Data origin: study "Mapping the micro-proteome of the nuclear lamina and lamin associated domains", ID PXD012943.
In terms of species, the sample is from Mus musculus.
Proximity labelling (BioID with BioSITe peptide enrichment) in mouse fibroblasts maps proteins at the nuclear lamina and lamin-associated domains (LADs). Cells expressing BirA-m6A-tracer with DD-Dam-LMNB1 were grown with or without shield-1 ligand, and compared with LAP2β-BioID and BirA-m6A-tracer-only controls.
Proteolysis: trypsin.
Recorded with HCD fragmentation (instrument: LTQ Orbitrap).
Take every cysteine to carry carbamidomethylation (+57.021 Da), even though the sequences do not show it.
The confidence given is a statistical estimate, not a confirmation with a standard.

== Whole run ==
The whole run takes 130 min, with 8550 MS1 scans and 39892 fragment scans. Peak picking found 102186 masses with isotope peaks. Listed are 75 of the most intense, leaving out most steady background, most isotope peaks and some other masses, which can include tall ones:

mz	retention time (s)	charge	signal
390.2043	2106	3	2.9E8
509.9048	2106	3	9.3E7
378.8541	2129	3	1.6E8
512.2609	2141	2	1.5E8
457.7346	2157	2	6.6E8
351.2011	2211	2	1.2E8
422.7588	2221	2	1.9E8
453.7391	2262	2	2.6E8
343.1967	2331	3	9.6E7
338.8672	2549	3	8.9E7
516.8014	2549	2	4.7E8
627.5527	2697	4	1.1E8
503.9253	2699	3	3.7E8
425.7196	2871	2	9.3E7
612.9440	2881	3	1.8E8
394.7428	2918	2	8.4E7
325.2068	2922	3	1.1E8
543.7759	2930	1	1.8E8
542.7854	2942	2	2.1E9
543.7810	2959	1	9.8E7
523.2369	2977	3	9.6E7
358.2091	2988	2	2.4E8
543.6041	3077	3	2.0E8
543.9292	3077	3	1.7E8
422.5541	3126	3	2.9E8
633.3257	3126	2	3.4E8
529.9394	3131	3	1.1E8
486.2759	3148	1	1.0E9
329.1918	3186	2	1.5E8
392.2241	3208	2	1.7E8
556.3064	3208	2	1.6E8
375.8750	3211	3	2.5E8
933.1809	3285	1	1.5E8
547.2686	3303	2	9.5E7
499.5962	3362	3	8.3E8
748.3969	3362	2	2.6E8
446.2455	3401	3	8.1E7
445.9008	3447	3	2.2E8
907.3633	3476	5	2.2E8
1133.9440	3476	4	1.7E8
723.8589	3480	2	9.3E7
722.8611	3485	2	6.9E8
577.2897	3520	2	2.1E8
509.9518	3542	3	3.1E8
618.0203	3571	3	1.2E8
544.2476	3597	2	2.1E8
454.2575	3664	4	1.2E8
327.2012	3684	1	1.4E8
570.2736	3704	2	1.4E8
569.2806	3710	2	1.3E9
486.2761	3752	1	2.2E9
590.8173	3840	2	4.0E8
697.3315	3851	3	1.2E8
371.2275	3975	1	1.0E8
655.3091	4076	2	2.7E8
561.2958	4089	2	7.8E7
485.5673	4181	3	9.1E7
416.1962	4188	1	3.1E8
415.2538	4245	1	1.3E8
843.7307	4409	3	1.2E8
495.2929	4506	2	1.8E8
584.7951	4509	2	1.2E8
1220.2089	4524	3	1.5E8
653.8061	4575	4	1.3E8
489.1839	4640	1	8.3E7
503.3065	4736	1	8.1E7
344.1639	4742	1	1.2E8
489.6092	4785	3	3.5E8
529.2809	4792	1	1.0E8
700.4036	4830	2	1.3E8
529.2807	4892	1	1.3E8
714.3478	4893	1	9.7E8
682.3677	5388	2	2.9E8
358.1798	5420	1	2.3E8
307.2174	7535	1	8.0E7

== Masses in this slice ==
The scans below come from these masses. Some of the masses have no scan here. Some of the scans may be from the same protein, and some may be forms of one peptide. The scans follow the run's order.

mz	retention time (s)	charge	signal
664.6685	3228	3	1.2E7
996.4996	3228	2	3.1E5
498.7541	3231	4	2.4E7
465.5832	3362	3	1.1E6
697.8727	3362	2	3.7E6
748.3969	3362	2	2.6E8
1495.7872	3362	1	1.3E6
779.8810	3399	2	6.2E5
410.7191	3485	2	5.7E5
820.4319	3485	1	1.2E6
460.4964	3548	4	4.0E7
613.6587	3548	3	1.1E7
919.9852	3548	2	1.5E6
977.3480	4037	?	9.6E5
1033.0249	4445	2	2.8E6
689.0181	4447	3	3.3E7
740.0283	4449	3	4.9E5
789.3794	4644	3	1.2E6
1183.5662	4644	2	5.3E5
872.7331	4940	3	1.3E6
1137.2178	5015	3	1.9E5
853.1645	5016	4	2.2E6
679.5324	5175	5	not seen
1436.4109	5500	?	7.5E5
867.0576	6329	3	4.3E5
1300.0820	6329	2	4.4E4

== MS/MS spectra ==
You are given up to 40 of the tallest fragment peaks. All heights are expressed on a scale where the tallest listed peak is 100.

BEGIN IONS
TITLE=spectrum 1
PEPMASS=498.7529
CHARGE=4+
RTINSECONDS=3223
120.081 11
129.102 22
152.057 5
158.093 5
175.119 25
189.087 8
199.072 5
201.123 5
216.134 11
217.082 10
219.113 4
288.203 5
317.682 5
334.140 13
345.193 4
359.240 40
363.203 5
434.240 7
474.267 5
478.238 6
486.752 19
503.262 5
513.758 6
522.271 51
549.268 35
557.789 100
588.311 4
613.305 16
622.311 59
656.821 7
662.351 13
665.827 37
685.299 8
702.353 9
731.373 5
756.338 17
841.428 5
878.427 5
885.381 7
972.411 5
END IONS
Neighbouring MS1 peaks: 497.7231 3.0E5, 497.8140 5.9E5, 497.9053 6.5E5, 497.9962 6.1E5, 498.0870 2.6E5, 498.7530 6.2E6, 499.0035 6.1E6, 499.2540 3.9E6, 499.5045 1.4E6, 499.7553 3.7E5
Peptide candidates:
* SKFADLSEAANRNNDALR [firm]
From: Vimentin (Vim, P20152)
Annotation:
* 120.08 = Imm-F
* 158.09 = y(1)-NH3
* 175.12 = y(1)
* 189.09 = internal SE-CO
* 199.07 = internal SE-H2O
* 201.12 = internal LS
* 216.13 = b(2)
* 217.08 = internal SE
* 219.11 = internal FA
* 288.20 = y(2)
* 334.14 = internal FAD
* 345.19 = b(3)-H2O
* 359.24 = y(3)
* 363.20 = b(3)
* 434.24 = b(4)
* 474.27 = y(4)
* 478.24 = y(8)-NH3^2
* 486.75 = y(8)^2
* 513.76 = y(9)-NH3^2
* 522.27 = y(9)^2
* 549.27 = b(5)
* 557.79 = y(10)^2
* 588.31 = y(5)
* 613.31 = y(11)-H2O^2
* 622.31 = y(11)^2
* 656.82 = y(12)-H2O^2
* 662.35 = b(6)
* 665.83 = y(12)^2
* 702.35 = y(6)
* 731.37 = b(7)-H2O
* 841.43 = y(7)-NH3
* 878.43 = b(8)

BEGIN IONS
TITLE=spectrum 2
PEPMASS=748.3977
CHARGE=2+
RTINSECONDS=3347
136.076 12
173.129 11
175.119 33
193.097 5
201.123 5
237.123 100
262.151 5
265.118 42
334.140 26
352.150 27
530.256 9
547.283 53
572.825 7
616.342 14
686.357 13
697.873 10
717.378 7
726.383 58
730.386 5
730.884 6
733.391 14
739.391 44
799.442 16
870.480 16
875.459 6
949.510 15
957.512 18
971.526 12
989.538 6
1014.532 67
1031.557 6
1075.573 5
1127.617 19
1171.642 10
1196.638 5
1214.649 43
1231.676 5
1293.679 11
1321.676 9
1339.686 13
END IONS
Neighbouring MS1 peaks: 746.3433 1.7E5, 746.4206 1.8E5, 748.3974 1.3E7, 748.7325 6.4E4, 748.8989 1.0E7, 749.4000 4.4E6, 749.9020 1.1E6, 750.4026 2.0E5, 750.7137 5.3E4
Peptide candidates:
* TYSLGSALRPSTSR [firm]
From: Vimentin (Vim, P20152)
Annotation:
* 136.08 = Imm-Y
* 173.13 = internal SL-CO
* 175.12 = y(1)
* 201.12 = internal SL
* 237.12 = a(2)
* 262.15 = y(2)
* 265.12 = b(2)
* 334.14 = b(3)-H2O
* 352.15 = b(3)
* 530.26 = y(5)-NH3
* 547.28 = y(5)
* 572.83 = y(11)^2
* 616.34 = y(12)^2
* 686.36 = y(6)-NH3
* 697.87 = y(13)^2
* 739.39 = precursor-H2O^2
* 799.44 = y(7)-NH3
* 870.48 = y(8)-NH3
* 949.51 = b(9)
* 957.51 = y(9)-NH3
* 1014.53 = y(10)-NH3
* 1031.56 = y(10)
* 1127.62 = y(11)-NH3
* 1214.65 = y(12)-NH3
* 1231.68 = y(12)
* 1293.68 = a(13)
* 1321.68 = b(13)

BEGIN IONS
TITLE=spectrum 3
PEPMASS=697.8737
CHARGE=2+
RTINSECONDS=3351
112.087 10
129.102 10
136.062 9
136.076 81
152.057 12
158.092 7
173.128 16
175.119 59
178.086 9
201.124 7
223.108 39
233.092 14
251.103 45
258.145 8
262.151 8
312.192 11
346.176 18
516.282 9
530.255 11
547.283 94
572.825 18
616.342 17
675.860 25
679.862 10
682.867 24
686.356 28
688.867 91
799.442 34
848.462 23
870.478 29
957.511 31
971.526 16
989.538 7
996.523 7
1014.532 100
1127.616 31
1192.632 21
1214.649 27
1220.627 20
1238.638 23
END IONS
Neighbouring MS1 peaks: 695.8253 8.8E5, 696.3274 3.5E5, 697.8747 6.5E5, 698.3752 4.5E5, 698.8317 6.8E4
Compared with scan 2, the neutral mass is about 101.05 Da lighter. The two peak together, so the shorter may have broken off the longer in the ion source. Shared peaks include that scan's y(1), y(2), y(5), y(11)^2 and y(12)^2. Moved by the same mass: scan 2's b(3) to 251.10 (b(2) here), b(9) to 848.46 (b(8) here), b(13) to 1220.63 (b(12) here).
Peptide candidates:
* YSLGSALRPSTSR [firm]
From: Vimentin (Vim, P20152)
Annotation:
* 112.09 = Imm-R-NH3
* 136.08 = Imm-Y
* 158.09 = y(1)-NH3
* 173.13 = internal SL-CO
* 175.12 = y(1)
* 201.12 = internal SL
* 223.11 = a(2)
* 233.09 = b(2)-H2O
* 251.10 = b(2)
* 258.15 = internal SLG
* 262.15 = y(2)
* 346.18 = b(3)-H2O
* 516.28 = y(10)^2
* 530.26 = y(5)-NH3
* 547.28 = y(5)
* 572.83 = y(11)^2
* 616.34 = y(12)^2
* 686.36 = y(6)-NH3
* 688.87 = precursor-H2O^2
* 799.44 = y(7)-NH3
* 848.46 = b(8)
* 870.48 = y(8)-NH3
* 957.51 = y(9)-NH3
* 1014.53 = b(10)-H2O
* 1127.62 = y(11)-NH3
* 1192.63 = a(12)
* 1214.65 = y(12)-NH3
* 1220.63 = b(12)

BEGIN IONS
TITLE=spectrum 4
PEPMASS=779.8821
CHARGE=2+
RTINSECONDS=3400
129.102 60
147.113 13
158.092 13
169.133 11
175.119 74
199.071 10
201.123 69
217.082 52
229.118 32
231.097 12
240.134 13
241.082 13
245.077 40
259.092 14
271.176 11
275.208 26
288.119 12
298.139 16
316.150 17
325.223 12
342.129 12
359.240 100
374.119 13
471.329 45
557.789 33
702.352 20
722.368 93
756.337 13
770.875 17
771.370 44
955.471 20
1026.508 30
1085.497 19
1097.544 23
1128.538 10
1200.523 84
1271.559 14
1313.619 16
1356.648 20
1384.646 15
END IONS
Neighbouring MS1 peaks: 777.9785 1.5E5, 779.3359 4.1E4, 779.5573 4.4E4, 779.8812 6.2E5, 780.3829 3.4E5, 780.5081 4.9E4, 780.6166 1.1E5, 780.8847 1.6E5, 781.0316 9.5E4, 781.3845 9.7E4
Against scan 1, this peptide measures about 433.23 Da lighter. Shared peaks include scan 1's y(1), y(3), y(6) and y(10)^2. Moved by the same mass: scan 1's b(6) to 229.12 (b(2) here).
Peptide candidates:
* DLSEAANRNNDALR [firm]
From: Vimentin (Vim, P20152)
Annotation:
* 158.09 = y(1)-NH3
* 175.12 = y(1)
* 199.07 = internal SE-H2O
* 201.12 = a(2)
* 217.08 = internal SE
* 229.12 = b(2)
* 271.18 = y(2)-NH3
* 288.12 = internal SEA
* 298.14 = b(3)-H2O
* 316.15 = b(3)
* 359.24 = y(3)
* 557.79 = y(10)^2
* 702.35 = y(6)
* 722.37 = y(13)^2
* 770.88 = precursor-H2O^2
* 771.37 = precursor-NH3^2
* 955.47 = y(8)-NH3
* 1026.51 = y(9)-NH3
* 1085.50 = b(10)
* 1097.54 = y(10)-NH3
* 1200.52 = b(11)
* 1271.56 = b(12)
* 1313.62 = y(12)-NH3
* 1356.65 = a(13)
* 1384.65 = b(13)

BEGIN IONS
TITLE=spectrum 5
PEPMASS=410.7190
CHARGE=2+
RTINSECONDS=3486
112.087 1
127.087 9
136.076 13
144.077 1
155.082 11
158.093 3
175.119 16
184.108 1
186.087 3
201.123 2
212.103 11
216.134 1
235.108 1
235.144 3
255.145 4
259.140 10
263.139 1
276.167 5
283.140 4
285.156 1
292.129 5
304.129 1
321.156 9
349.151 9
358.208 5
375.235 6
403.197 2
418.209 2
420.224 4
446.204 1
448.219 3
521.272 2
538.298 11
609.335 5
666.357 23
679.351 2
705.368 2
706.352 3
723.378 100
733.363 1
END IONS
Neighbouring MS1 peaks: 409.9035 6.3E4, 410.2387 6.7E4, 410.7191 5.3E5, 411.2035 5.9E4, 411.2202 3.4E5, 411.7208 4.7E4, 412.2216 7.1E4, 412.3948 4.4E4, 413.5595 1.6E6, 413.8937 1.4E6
Peptide candidates:
* PGGAYVTR [firm]
From: Vimentin (Vim, P20152)
Annotation:
* 112.09 = Imm-R-NH3
* 127.09 = a(2)
* 136.08 = Imm-Y
* 155.08 = b(2)
* 158.09 = y(1)-NH3
* 175.12 = y(1)
* 184.11 = a(3)
* 186.09 = internal GGA
* 201.12 = internal VT
* 212.10 = b(3)
* 235.11 = internal AY
* 235.14 = internal YV-CO
* 255.15 = a(4)
* 259.14 = y(2)-NH3
* 263.14 = internal YV
* 276.17 = y(2)
* 283.14 = b(4)
* 292.13 = internal GAY
* 349.15 = internal GGAY
* 358.21 = y(3)-NH3
* 375.24 = y(3)
* 418.21 = a(5)
* 446.20 = b(5)
* 521.27 = y(4)-NH3
* 538.30 = y(4)
* 609.34 = y(5)
* 666.36 = y(6)
* 705.37 = y(7)-H2O
* 706.35 = y(7)-NH3
* 723.38 = y(7)

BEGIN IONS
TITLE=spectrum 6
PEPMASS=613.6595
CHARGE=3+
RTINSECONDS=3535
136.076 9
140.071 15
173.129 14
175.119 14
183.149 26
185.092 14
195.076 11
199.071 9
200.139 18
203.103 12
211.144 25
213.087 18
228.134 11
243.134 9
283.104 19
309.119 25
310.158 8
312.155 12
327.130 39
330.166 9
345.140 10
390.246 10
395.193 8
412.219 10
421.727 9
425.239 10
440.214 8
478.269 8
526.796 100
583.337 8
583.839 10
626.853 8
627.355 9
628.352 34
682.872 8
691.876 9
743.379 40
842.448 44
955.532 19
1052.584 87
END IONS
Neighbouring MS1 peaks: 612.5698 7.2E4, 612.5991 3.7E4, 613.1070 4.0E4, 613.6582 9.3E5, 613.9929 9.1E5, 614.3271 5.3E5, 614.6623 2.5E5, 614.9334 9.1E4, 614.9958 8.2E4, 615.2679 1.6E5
Peptide candidates:
* ETNLESLPLVDTHSKR [firm]
From: Vimentin (Vim, P20152)
Annotation:
* 175.12 = y(1)
* 183.15 = internal LP-CO
* 200.14 = internal NL-CO
* 203.10 = a(2)
* 211.14 = internal LP
* 213.09 = b(2)-H2O
* 228.13 = internal NL
* 243.13 = internal LE
* 312.16 = internal LES-H2O
* 327.13 = b(3)-H2O
* 330.17 = internal LES
* 345.14 = b(3)
* 390.25 = y(3)
* 421.73 = y(7)^2
* 425.24 = internal PLVD
* 440.21 = b(4)-H2O
* 478.27 = y(8)^2
* 526.80 = y(9)^2
* 583.34 = y(10)^2
* 583.84 = y(10)^2 13C
* 626.85 = y(11)^2
* 627.36 = y(11)^2 13C
* 628.35 = y(5)
* 743.38 = y(6)
* 842.45 = y(7)
* 955.53 = y(8)
* 1052.58 = y(9)

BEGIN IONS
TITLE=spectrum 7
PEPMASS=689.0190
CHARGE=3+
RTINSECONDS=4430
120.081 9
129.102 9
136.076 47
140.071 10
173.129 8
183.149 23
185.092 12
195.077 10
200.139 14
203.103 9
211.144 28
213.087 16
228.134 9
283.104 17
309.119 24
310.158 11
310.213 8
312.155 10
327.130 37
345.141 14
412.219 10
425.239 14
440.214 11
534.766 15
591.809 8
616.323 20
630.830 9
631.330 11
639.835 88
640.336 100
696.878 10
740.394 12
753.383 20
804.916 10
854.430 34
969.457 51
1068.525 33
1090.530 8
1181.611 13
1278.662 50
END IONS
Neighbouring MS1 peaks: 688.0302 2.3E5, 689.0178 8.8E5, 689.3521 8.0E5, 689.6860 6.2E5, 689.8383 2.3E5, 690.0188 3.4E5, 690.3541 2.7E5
Relative to scan 6, this peptide measures about 226.08 Da heavier. Shared peaks include scan 6's b(3). Shifted by that mass, divided by the ion's charge: that scan's y(3) to 616.32, y(5) to 854.43, y(6) to 969.46, y(7) to 1068.53, y(7)^2 to 534.77.
Peptide candidates:
* ETNLESLPLVDTHSK[Biotin]R [good]
From: Vimentin (Vim, P20152)
Annotation:
* 183.15 = internal LP-CO
* 200.14 = internal NL-CO
* 203.10 = a(2)
* 211.14 = internal LP
* 213.09 = b(2)-H2O
* 228.13 = internal NL
* 310.21 = internal PLV
* 327.13 = b(3)-H2O
* 345.14 = b(3)
* 425.24 = internal PLVD
* 440.21 = b(4)-H2O
* 534.77 = y(7)^2
* 616.32 = y(3)
* 630.83 = y(9)-H2O^2
* 631.33 = y(9)-H2O^2 13C
* 639.84 = y(9)^2
* 640.34 = y(9)^2 13C
* 753.38 = y(4)
* 854.43 = y(5)
* 969.46 = y(6)
* 1068.53 = y(7)
* 1181.61 = y(8)
* 1278.66 = y(9)

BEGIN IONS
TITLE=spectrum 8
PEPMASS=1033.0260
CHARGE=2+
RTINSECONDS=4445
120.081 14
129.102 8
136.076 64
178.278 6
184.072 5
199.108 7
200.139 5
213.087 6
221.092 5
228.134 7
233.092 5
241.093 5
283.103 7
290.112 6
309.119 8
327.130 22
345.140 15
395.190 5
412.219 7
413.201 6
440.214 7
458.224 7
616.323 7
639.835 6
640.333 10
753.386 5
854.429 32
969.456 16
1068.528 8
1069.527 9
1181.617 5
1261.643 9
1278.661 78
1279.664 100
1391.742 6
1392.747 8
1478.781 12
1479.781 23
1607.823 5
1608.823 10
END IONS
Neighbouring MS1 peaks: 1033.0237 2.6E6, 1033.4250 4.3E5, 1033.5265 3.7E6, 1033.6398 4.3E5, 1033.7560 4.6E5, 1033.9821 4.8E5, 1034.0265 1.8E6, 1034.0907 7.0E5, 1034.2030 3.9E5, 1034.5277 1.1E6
The same neutral mass as scan 7, in a different charge state and at about the same time. Recurring here: scan 7's y(3), y(4), y(5), y(6), y(7), y(8), y(9) and y(9)^2.
Peptide candidates:
* ETNLESLPLVDTHSK[Biotin]R [good]
From: Vimentin (Vim, P20152)
Annotation:
* 200.14 = internal NL-CO
* 213.09 = b(2)-H2O
* 228.13 = internal NL
* 327.13 = b(3)-H2O
* 345.14 = b(3)
* 440.21 = b(4)-H2O
* 458.22 = b(4)
* 616.32 = y(3)
* 639.84 = y(9)^2
* 640.33 = y(9)^2 13C
* 753.39 = y(4)
* 854.43 = y(5)
* 969.46 = y(6)
* 1068.53 = y(7)
* 1069.53 = y(7) 13C
* 1181.62 = y(8)
* 1261.64 = y(9)-NH3
* 1278.66 = y(9)
* 1279.66 = y(9) 13C
* 1391.74 = y(10)
* 1392.75 = y(10) 13C
* 1478.78 = y(11)
* 1607.82 = y(12)
* 1608.82 = y(12) 13C

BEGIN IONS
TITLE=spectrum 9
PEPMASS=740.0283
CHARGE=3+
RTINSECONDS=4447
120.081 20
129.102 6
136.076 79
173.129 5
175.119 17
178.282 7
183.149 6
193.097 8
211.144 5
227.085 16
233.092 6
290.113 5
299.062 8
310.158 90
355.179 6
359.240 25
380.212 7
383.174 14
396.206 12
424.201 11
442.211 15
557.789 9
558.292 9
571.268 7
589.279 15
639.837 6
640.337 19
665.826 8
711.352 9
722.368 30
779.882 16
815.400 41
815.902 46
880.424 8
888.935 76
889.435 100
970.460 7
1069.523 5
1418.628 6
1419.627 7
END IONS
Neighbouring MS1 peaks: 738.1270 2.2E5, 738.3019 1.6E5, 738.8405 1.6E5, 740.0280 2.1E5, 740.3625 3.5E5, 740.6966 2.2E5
Peptide candidates:
* SK[Biotin]FADLSEAANRNNDALR [tentative]
From: Vimentin (Vim, P20152), if the peptide is right
Annotation:
* 120.08 = Imm-F
* 175.12 = y(1)
* 359.24 = y(3)
* 424.20 = b(2)-H2O
* 442.21 = b(2)
* 557.79 = y(10)^2
* 558.29 = y(10)^2 13C
* 571.27 = b(3)-H2O
* 589.28 = b(3)
* 665.83 = y(12)^2
* 722.37 = y(13)^2
* 779.88 = y(14)^2
* 815.40 = y(15)^2
* 815.90 = y(15)^2 13C
* 880.42 = y(16)-NH3^2
* 888.94 = y(16)^2
* 889.44 = y(16)^2 13C

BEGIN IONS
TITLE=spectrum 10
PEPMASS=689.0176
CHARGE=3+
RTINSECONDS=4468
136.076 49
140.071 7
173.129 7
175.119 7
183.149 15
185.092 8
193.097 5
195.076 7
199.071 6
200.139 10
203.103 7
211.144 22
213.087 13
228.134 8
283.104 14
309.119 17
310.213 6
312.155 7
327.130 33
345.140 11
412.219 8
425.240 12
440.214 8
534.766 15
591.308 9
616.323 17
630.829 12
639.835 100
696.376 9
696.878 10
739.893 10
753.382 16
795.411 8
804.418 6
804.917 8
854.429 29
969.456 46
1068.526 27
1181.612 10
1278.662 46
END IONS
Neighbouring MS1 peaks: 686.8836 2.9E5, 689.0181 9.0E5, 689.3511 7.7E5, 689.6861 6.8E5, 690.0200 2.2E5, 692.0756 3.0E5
The same precursor as scan 7. Recurring here: scan 7's y(4), y(5), y(6), y(7), y(7)^2, y(8), y(9) and y(9)^2.
Peptide candidates:
* ETNLESLPLVDTHSK[Biotin]R [good]
From: Vimentin (Vim, P20152)
Annotation:
* 175.12 = y(1)
* 183.15 = internal LP-CO
* 200.14 = internal NL-CO
* 203.10 = a(2)
* 211.14 = internal LP
* 213.09 = b(2)-H2O
* 228.13 = internal NL
* 310.21 = internal PLV
* 327.13 = b(3)-H2O
* 345.14 = b(3)
* 425.24 = internal PLVD
* 440.21 = b(4)-H2O
* 534.77 = y(7)^2
* 591.31 = y(8)^2
* 616.32 = y(3)
* 630.83 = y(9)-H2O^2
* 639.84 = y(9)^2
* 696.38 = y(10)^2
* 696.88 = y(10)^2 13C
* 739.89 = y(11)^2
* 753.38 = y(4)
* 795.41 = y(12)-H2O^2
* 804.42 = y(12)^2
* 804.92 = y(12)^2 13C
* 854.43 = y(5)
* 969.46 = y(6)
* 1068.53 = y(7)
* 1181.61 = y(8)
* 1278.66 = y(9)

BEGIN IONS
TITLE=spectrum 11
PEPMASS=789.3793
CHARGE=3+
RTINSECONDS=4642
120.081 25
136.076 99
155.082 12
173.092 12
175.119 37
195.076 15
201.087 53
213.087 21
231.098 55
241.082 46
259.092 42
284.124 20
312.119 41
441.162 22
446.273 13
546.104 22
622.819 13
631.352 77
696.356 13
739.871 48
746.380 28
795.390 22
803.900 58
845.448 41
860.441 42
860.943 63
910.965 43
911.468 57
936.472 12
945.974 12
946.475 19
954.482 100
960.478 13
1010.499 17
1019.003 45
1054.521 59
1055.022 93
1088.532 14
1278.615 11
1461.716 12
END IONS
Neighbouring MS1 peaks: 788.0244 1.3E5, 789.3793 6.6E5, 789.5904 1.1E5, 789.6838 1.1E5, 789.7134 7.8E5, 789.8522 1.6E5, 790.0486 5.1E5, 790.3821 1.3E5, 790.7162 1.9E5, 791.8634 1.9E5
Peptide candidates:
* EEAESTLQSFRQDVDNASLAR [firm]
From: Vimentin (Vim, P20152)
Annotation:
* 120.08 = Imm-F
* 173.09 = internal EA-CO
* 175.12 = y(1)
* 201.09 = internal EA
* 231.10 = a(2)
* 241.08 = b(2)-H2O
* 259.09 = b(2)
* 312.12 = b(3)-H2O
* 441.16 = b(4)-H2O
* 446.27 = y(4)
* 622.82 = y(11)^2
* 631.35 = y(6)
* 696.36 = y(12)^2
* 739.87 = y(13)^2
* 746.38 = y(7)
* 795.39 = y(14)-NH3^2
* 803.90 = y(14)^2
* 845.45 = y(8)
* 860.44 = y(15)^2
* 860.94 = y(15)^2 13C
* 910.97 = y(16)^2
* 911.47 = y(16)^2 13C
* 945.97 = y(17)-NH3^2
* 946.48 = y(17)-NH3^2 13C
* 954.48 = y(17)^2
* 960.48 = y(9)
* 1010.50 = y(18)-NH3^2
* 1019.00 = y(18)^2
* 1054.52 = y(19)^2
* 1055.02 = y(19)^2 13C
* 1088.53 = y(10)
* 1461.72 = y(13)-NH3

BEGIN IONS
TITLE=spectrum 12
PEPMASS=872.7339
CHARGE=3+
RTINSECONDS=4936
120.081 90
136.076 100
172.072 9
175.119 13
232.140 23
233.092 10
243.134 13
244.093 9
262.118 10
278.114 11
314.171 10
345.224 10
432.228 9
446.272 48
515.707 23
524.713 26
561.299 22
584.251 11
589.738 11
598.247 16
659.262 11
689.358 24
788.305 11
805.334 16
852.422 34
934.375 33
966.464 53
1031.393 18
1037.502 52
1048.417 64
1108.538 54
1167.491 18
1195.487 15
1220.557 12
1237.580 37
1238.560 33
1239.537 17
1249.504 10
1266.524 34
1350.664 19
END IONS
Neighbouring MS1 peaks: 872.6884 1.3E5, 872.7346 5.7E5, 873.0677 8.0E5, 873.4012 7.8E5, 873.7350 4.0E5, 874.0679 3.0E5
Peptide candidates:
* QMREMEENFALEAANYQDTIGR [firm]
From: Vimentin (Vim, P20152)
Annotation:
* 120.08 = Imm-F
* 136.08 = Imm-Y
* 175.12 = y(1)
* 232.14 = y(2)
* 243.13 = internal LE
* 244.09 = internal EN
* 262.12 = internal NF
* 278.11 = internal NY
* 314.17 = internal ALE
* 345.22 = y(3)
* 446.27 = y(4)
* 515.71 = b(8)-H2O^2
* 524.71 = b(8)^2
* 561.30 = y(5)
* 589.74 = b(9)-NH3^2
* 598.25 = b(9)^2
* 659.26 = b(5)-NH3
* 689.36 = y(6)
* 788.31 = b(6)-NH3
* 805.33 = b(6)
* 852.42 = y(7)
* 934.38 = b(7)
* 966.46 = y(8)
* 1031.39 = b(8)-NH3
* 1037.50 = y(9)
* 1048.42 = b(8)
* 1108.54 = y(10)
* 1167.49 = a(9)
* 1195.49 = b(9)
* 1220.56 = y(11)-NH3
* 1237.58 = y(11)
* 1249.50 = b(10)-NH3
* 1266.52 = b(10)
* 1350.66 = y(12)

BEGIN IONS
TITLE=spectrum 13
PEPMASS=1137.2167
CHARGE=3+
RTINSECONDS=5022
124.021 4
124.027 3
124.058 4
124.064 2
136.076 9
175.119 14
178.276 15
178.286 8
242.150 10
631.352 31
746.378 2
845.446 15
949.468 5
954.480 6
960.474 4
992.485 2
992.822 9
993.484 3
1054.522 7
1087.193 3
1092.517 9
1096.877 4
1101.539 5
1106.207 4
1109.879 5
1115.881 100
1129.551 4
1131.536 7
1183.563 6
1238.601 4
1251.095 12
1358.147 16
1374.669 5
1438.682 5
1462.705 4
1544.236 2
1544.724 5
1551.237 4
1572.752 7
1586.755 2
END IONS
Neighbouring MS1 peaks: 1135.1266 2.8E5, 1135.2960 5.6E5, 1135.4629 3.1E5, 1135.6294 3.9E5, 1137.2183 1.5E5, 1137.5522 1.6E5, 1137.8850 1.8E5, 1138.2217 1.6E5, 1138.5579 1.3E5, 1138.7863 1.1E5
Against scan 11, the neutral mass is about 1043.51 Da heavier. Recurring here: scan 11's y(1), y(6), y(7), y(8), y(9), y(17)^2 and y(19)^2.
Peptide candidates:
* LQEEM[Oxidation]LQREEAESTLQSFRQDVDNASLAR [good]
From: Vimentin (Vim, P20152)
Annotation:
* 175.12 = y(1)
* 242.15 = b(2)
* 631.35 = y(6)
* 746.38 = y(7)
* 845.45 = y(8)
* 954.48 = y(17)^2
* 960.47 = y(9)
* 1054.52 = y(19)^2
* 1115.88 = precursor-CH4SO^3
* 1131.54 = precursor-NH3^3
* 1183.56 = y(21)^2
* 1238.60 = b(10)-CH4SO
* 1374.67 = y(12)-NH3
* 1438.68 = b(12)-CH4SO

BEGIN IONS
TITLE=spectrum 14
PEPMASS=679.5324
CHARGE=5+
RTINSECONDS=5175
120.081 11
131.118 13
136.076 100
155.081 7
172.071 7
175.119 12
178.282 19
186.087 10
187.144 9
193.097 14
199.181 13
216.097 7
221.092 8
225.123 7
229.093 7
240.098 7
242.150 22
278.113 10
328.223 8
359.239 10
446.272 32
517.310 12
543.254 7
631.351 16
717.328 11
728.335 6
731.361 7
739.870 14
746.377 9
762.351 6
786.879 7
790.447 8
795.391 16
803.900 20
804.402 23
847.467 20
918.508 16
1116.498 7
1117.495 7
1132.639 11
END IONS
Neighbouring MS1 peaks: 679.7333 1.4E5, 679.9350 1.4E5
Relative to scan 13, this peptide measures about 16.00 Da lighter. The peaks in common include scan 13's b(2), y(1), y(6) and y(7).
Peptide candidates:
* LQEEMLQREEAESTLQSFRQDVDNASLAR [good]
From: Vimentin (Vim, P20152)
Annotation:
* 120.08 = Imm-F
* 175.12 = y(1)
* 225.12 = b(2)-NH3
* 242.15 = b(2)
* 359.24 = y(3)
* 446.27 = y(4)
* 517.31 = y(5)
* 543.25 = internal QREE
* 631.35 = y(6)
* 731.36 = y(13)-NH3^2
* 739.87 = y(13)^2
* 746.38 = y(7)
* 795.39 = y(14)-NH3^2
* 803.90 = y(14)^2
* 804.40 = y(14)^2 13C
Likely interfering peptide: IITLAGPTNAIFK [z=2] - b(3) 328.22, y(7) 790.45, y(8) 847.47, y(9) 918.51, y(11) 1132.64

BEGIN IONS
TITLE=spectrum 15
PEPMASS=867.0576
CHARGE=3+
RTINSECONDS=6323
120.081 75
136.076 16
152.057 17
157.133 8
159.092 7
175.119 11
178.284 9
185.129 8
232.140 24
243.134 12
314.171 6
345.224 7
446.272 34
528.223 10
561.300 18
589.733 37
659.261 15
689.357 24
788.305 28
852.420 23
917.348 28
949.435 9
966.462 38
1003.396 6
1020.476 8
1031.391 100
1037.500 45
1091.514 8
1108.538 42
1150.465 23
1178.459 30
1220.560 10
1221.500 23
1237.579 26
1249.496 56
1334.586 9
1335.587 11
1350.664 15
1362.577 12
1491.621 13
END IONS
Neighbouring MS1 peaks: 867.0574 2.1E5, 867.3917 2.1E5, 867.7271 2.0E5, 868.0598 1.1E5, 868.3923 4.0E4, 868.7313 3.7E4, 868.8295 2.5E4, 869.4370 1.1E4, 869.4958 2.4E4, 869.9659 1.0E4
Compared with scan 12, the neutral mass is about 17.03 Da lighter. The peaks in common include scan 12's y(5), y(6), y(7), y(8), y(9), y(10), y(11) and y(12). Shifted by that mass, divided by the ion's charge: scan 12's b(6) to 788.31, b(7) to 917.35, b(8) to 1031.39, b(9) to 1178.46, b(9)^2 to 589.73.
Peptide candidates:
* [Gln->pyro-Glu]-QMREMEENFALEAANYQDTIGR [firm]
From: Vimentin (Vim, P20152)
Annotation:
* 120.08 = Imm-F
* 136.08 = Imm-Y
* 157.13 = internal AL-CO
* 175.12 = y(1)
* 185.13 = internal AL
* 232.14 = y(2)
* 243.13 = internal LE
* 314.17 = internal ALE
* 345.22 = y(3)
* 446.27 = y(4)
* 528.22 = b(4)
* 561.30 = y(5)
* 589.73 = b(9)^2
* 659.26 = b(5)
* 689.36 = y(6)
* 788.31 = b(6)
* 852.42 = y(7)
* 917.35 = b(7)
* 949.44 = y(8)-NH3
* 966.46 = y(8)
* 1003.40 = a(8)
* 1020.48 = y(9)-NH3
* 1031.39 = b(8)
* 1037.50 = y(9)
* 1091.51 = y(10)-NH3
* 1108.54 = y(10)
* 1150.47 = a(9)
* 1178.46 = b(9)
* 1220.56 = y(11)-NH3
* 1221.50 = a(10)
* 1237.58 = y(11)
* 1249.50 = b(10)
* 1334.59 = a(11)
* 1335.59 = a(11) 13C
* 1350.66 = y(12)
* 1362.58 = b(11)
* 1491.62 = b(12)

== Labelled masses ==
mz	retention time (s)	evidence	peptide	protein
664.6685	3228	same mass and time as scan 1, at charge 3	SKFADLSEAANRNNDALR	Vim
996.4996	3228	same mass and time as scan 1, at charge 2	SKFADLSEAANRNNDALR	Vim
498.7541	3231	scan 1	SKFADLSEAANRNNDALR	Vim
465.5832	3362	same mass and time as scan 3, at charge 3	YSLGSALRPSTSR	Vim
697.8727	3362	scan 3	YSLGSALRPSTSR	Vim
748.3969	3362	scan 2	TYSLGSALRPSTSR	Vim
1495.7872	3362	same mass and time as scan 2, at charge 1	TYSLGSALRPSTSR	Vim
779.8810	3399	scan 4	DLSEAANRNNDALR	Vim
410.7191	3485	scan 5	PGGAYVTR	Vim
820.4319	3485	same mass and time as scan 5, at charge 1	PGGAYVTR	Vim
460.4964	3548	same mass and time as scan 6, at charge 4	ETNLESLPLVDTHSKR	Vim
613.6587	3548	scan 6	ETNLESLPLVDTHSKR	Vim
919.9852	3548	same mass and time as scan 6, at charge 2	ETNLESLPLVDTHSKR	Vim
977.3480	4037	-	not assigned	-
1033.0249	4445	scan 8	ETNLESLPLVDTHSK[Biotin]R	Vim
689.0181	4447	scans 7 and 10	ETNLESLPLVDTHSK[Biotin]R	Vim
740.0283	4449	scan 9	SK[Biotin]FADLSEAANRNNDALR (only a guess)	Vim, if the peptide is right
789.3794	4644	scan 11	EEAESTLQSFRQDVDNASLAR	Vim
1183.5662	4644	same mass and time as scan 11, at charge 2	EEAESTLQSFRQDVDNASLAR	Vim
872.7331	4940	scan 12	QMREMEENFALEAANYQDTIGR	Vim
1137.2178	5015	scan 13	LQEEM[Oxidation]LQREEAESTLQSFRQDVDNASLAR	Vim
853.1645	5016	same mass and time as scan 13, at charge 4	LQEEM[Oxidation]LQREEAESTLQSFRQDVDNASLAR	Vim
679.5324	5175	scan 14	LQEEMLQREEAESTLQSFRQDVDNASLAR	Vim
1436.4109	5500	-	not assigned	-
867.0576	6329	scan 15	[Gln->pyro-Glu]-QMREMEENFALEAANYQDTIGR	Vim
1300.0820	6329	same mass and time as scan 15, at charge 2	[Gln->pyro-Glu]-QMREMEENFALEAANYQDTIGR	Vim

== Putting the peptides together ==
- Scans 1, 2, 3, 4, 5, 6, 7, 8, 10, 11, 12, 13, 14 and 15: 9 peptides of Vimentin (Vim, P20152). These scans cover residues 37-50, 57-64, 189-217, 293-310, 343-364 and 425-440 of its 466 residues. Scan 9 may belong here too.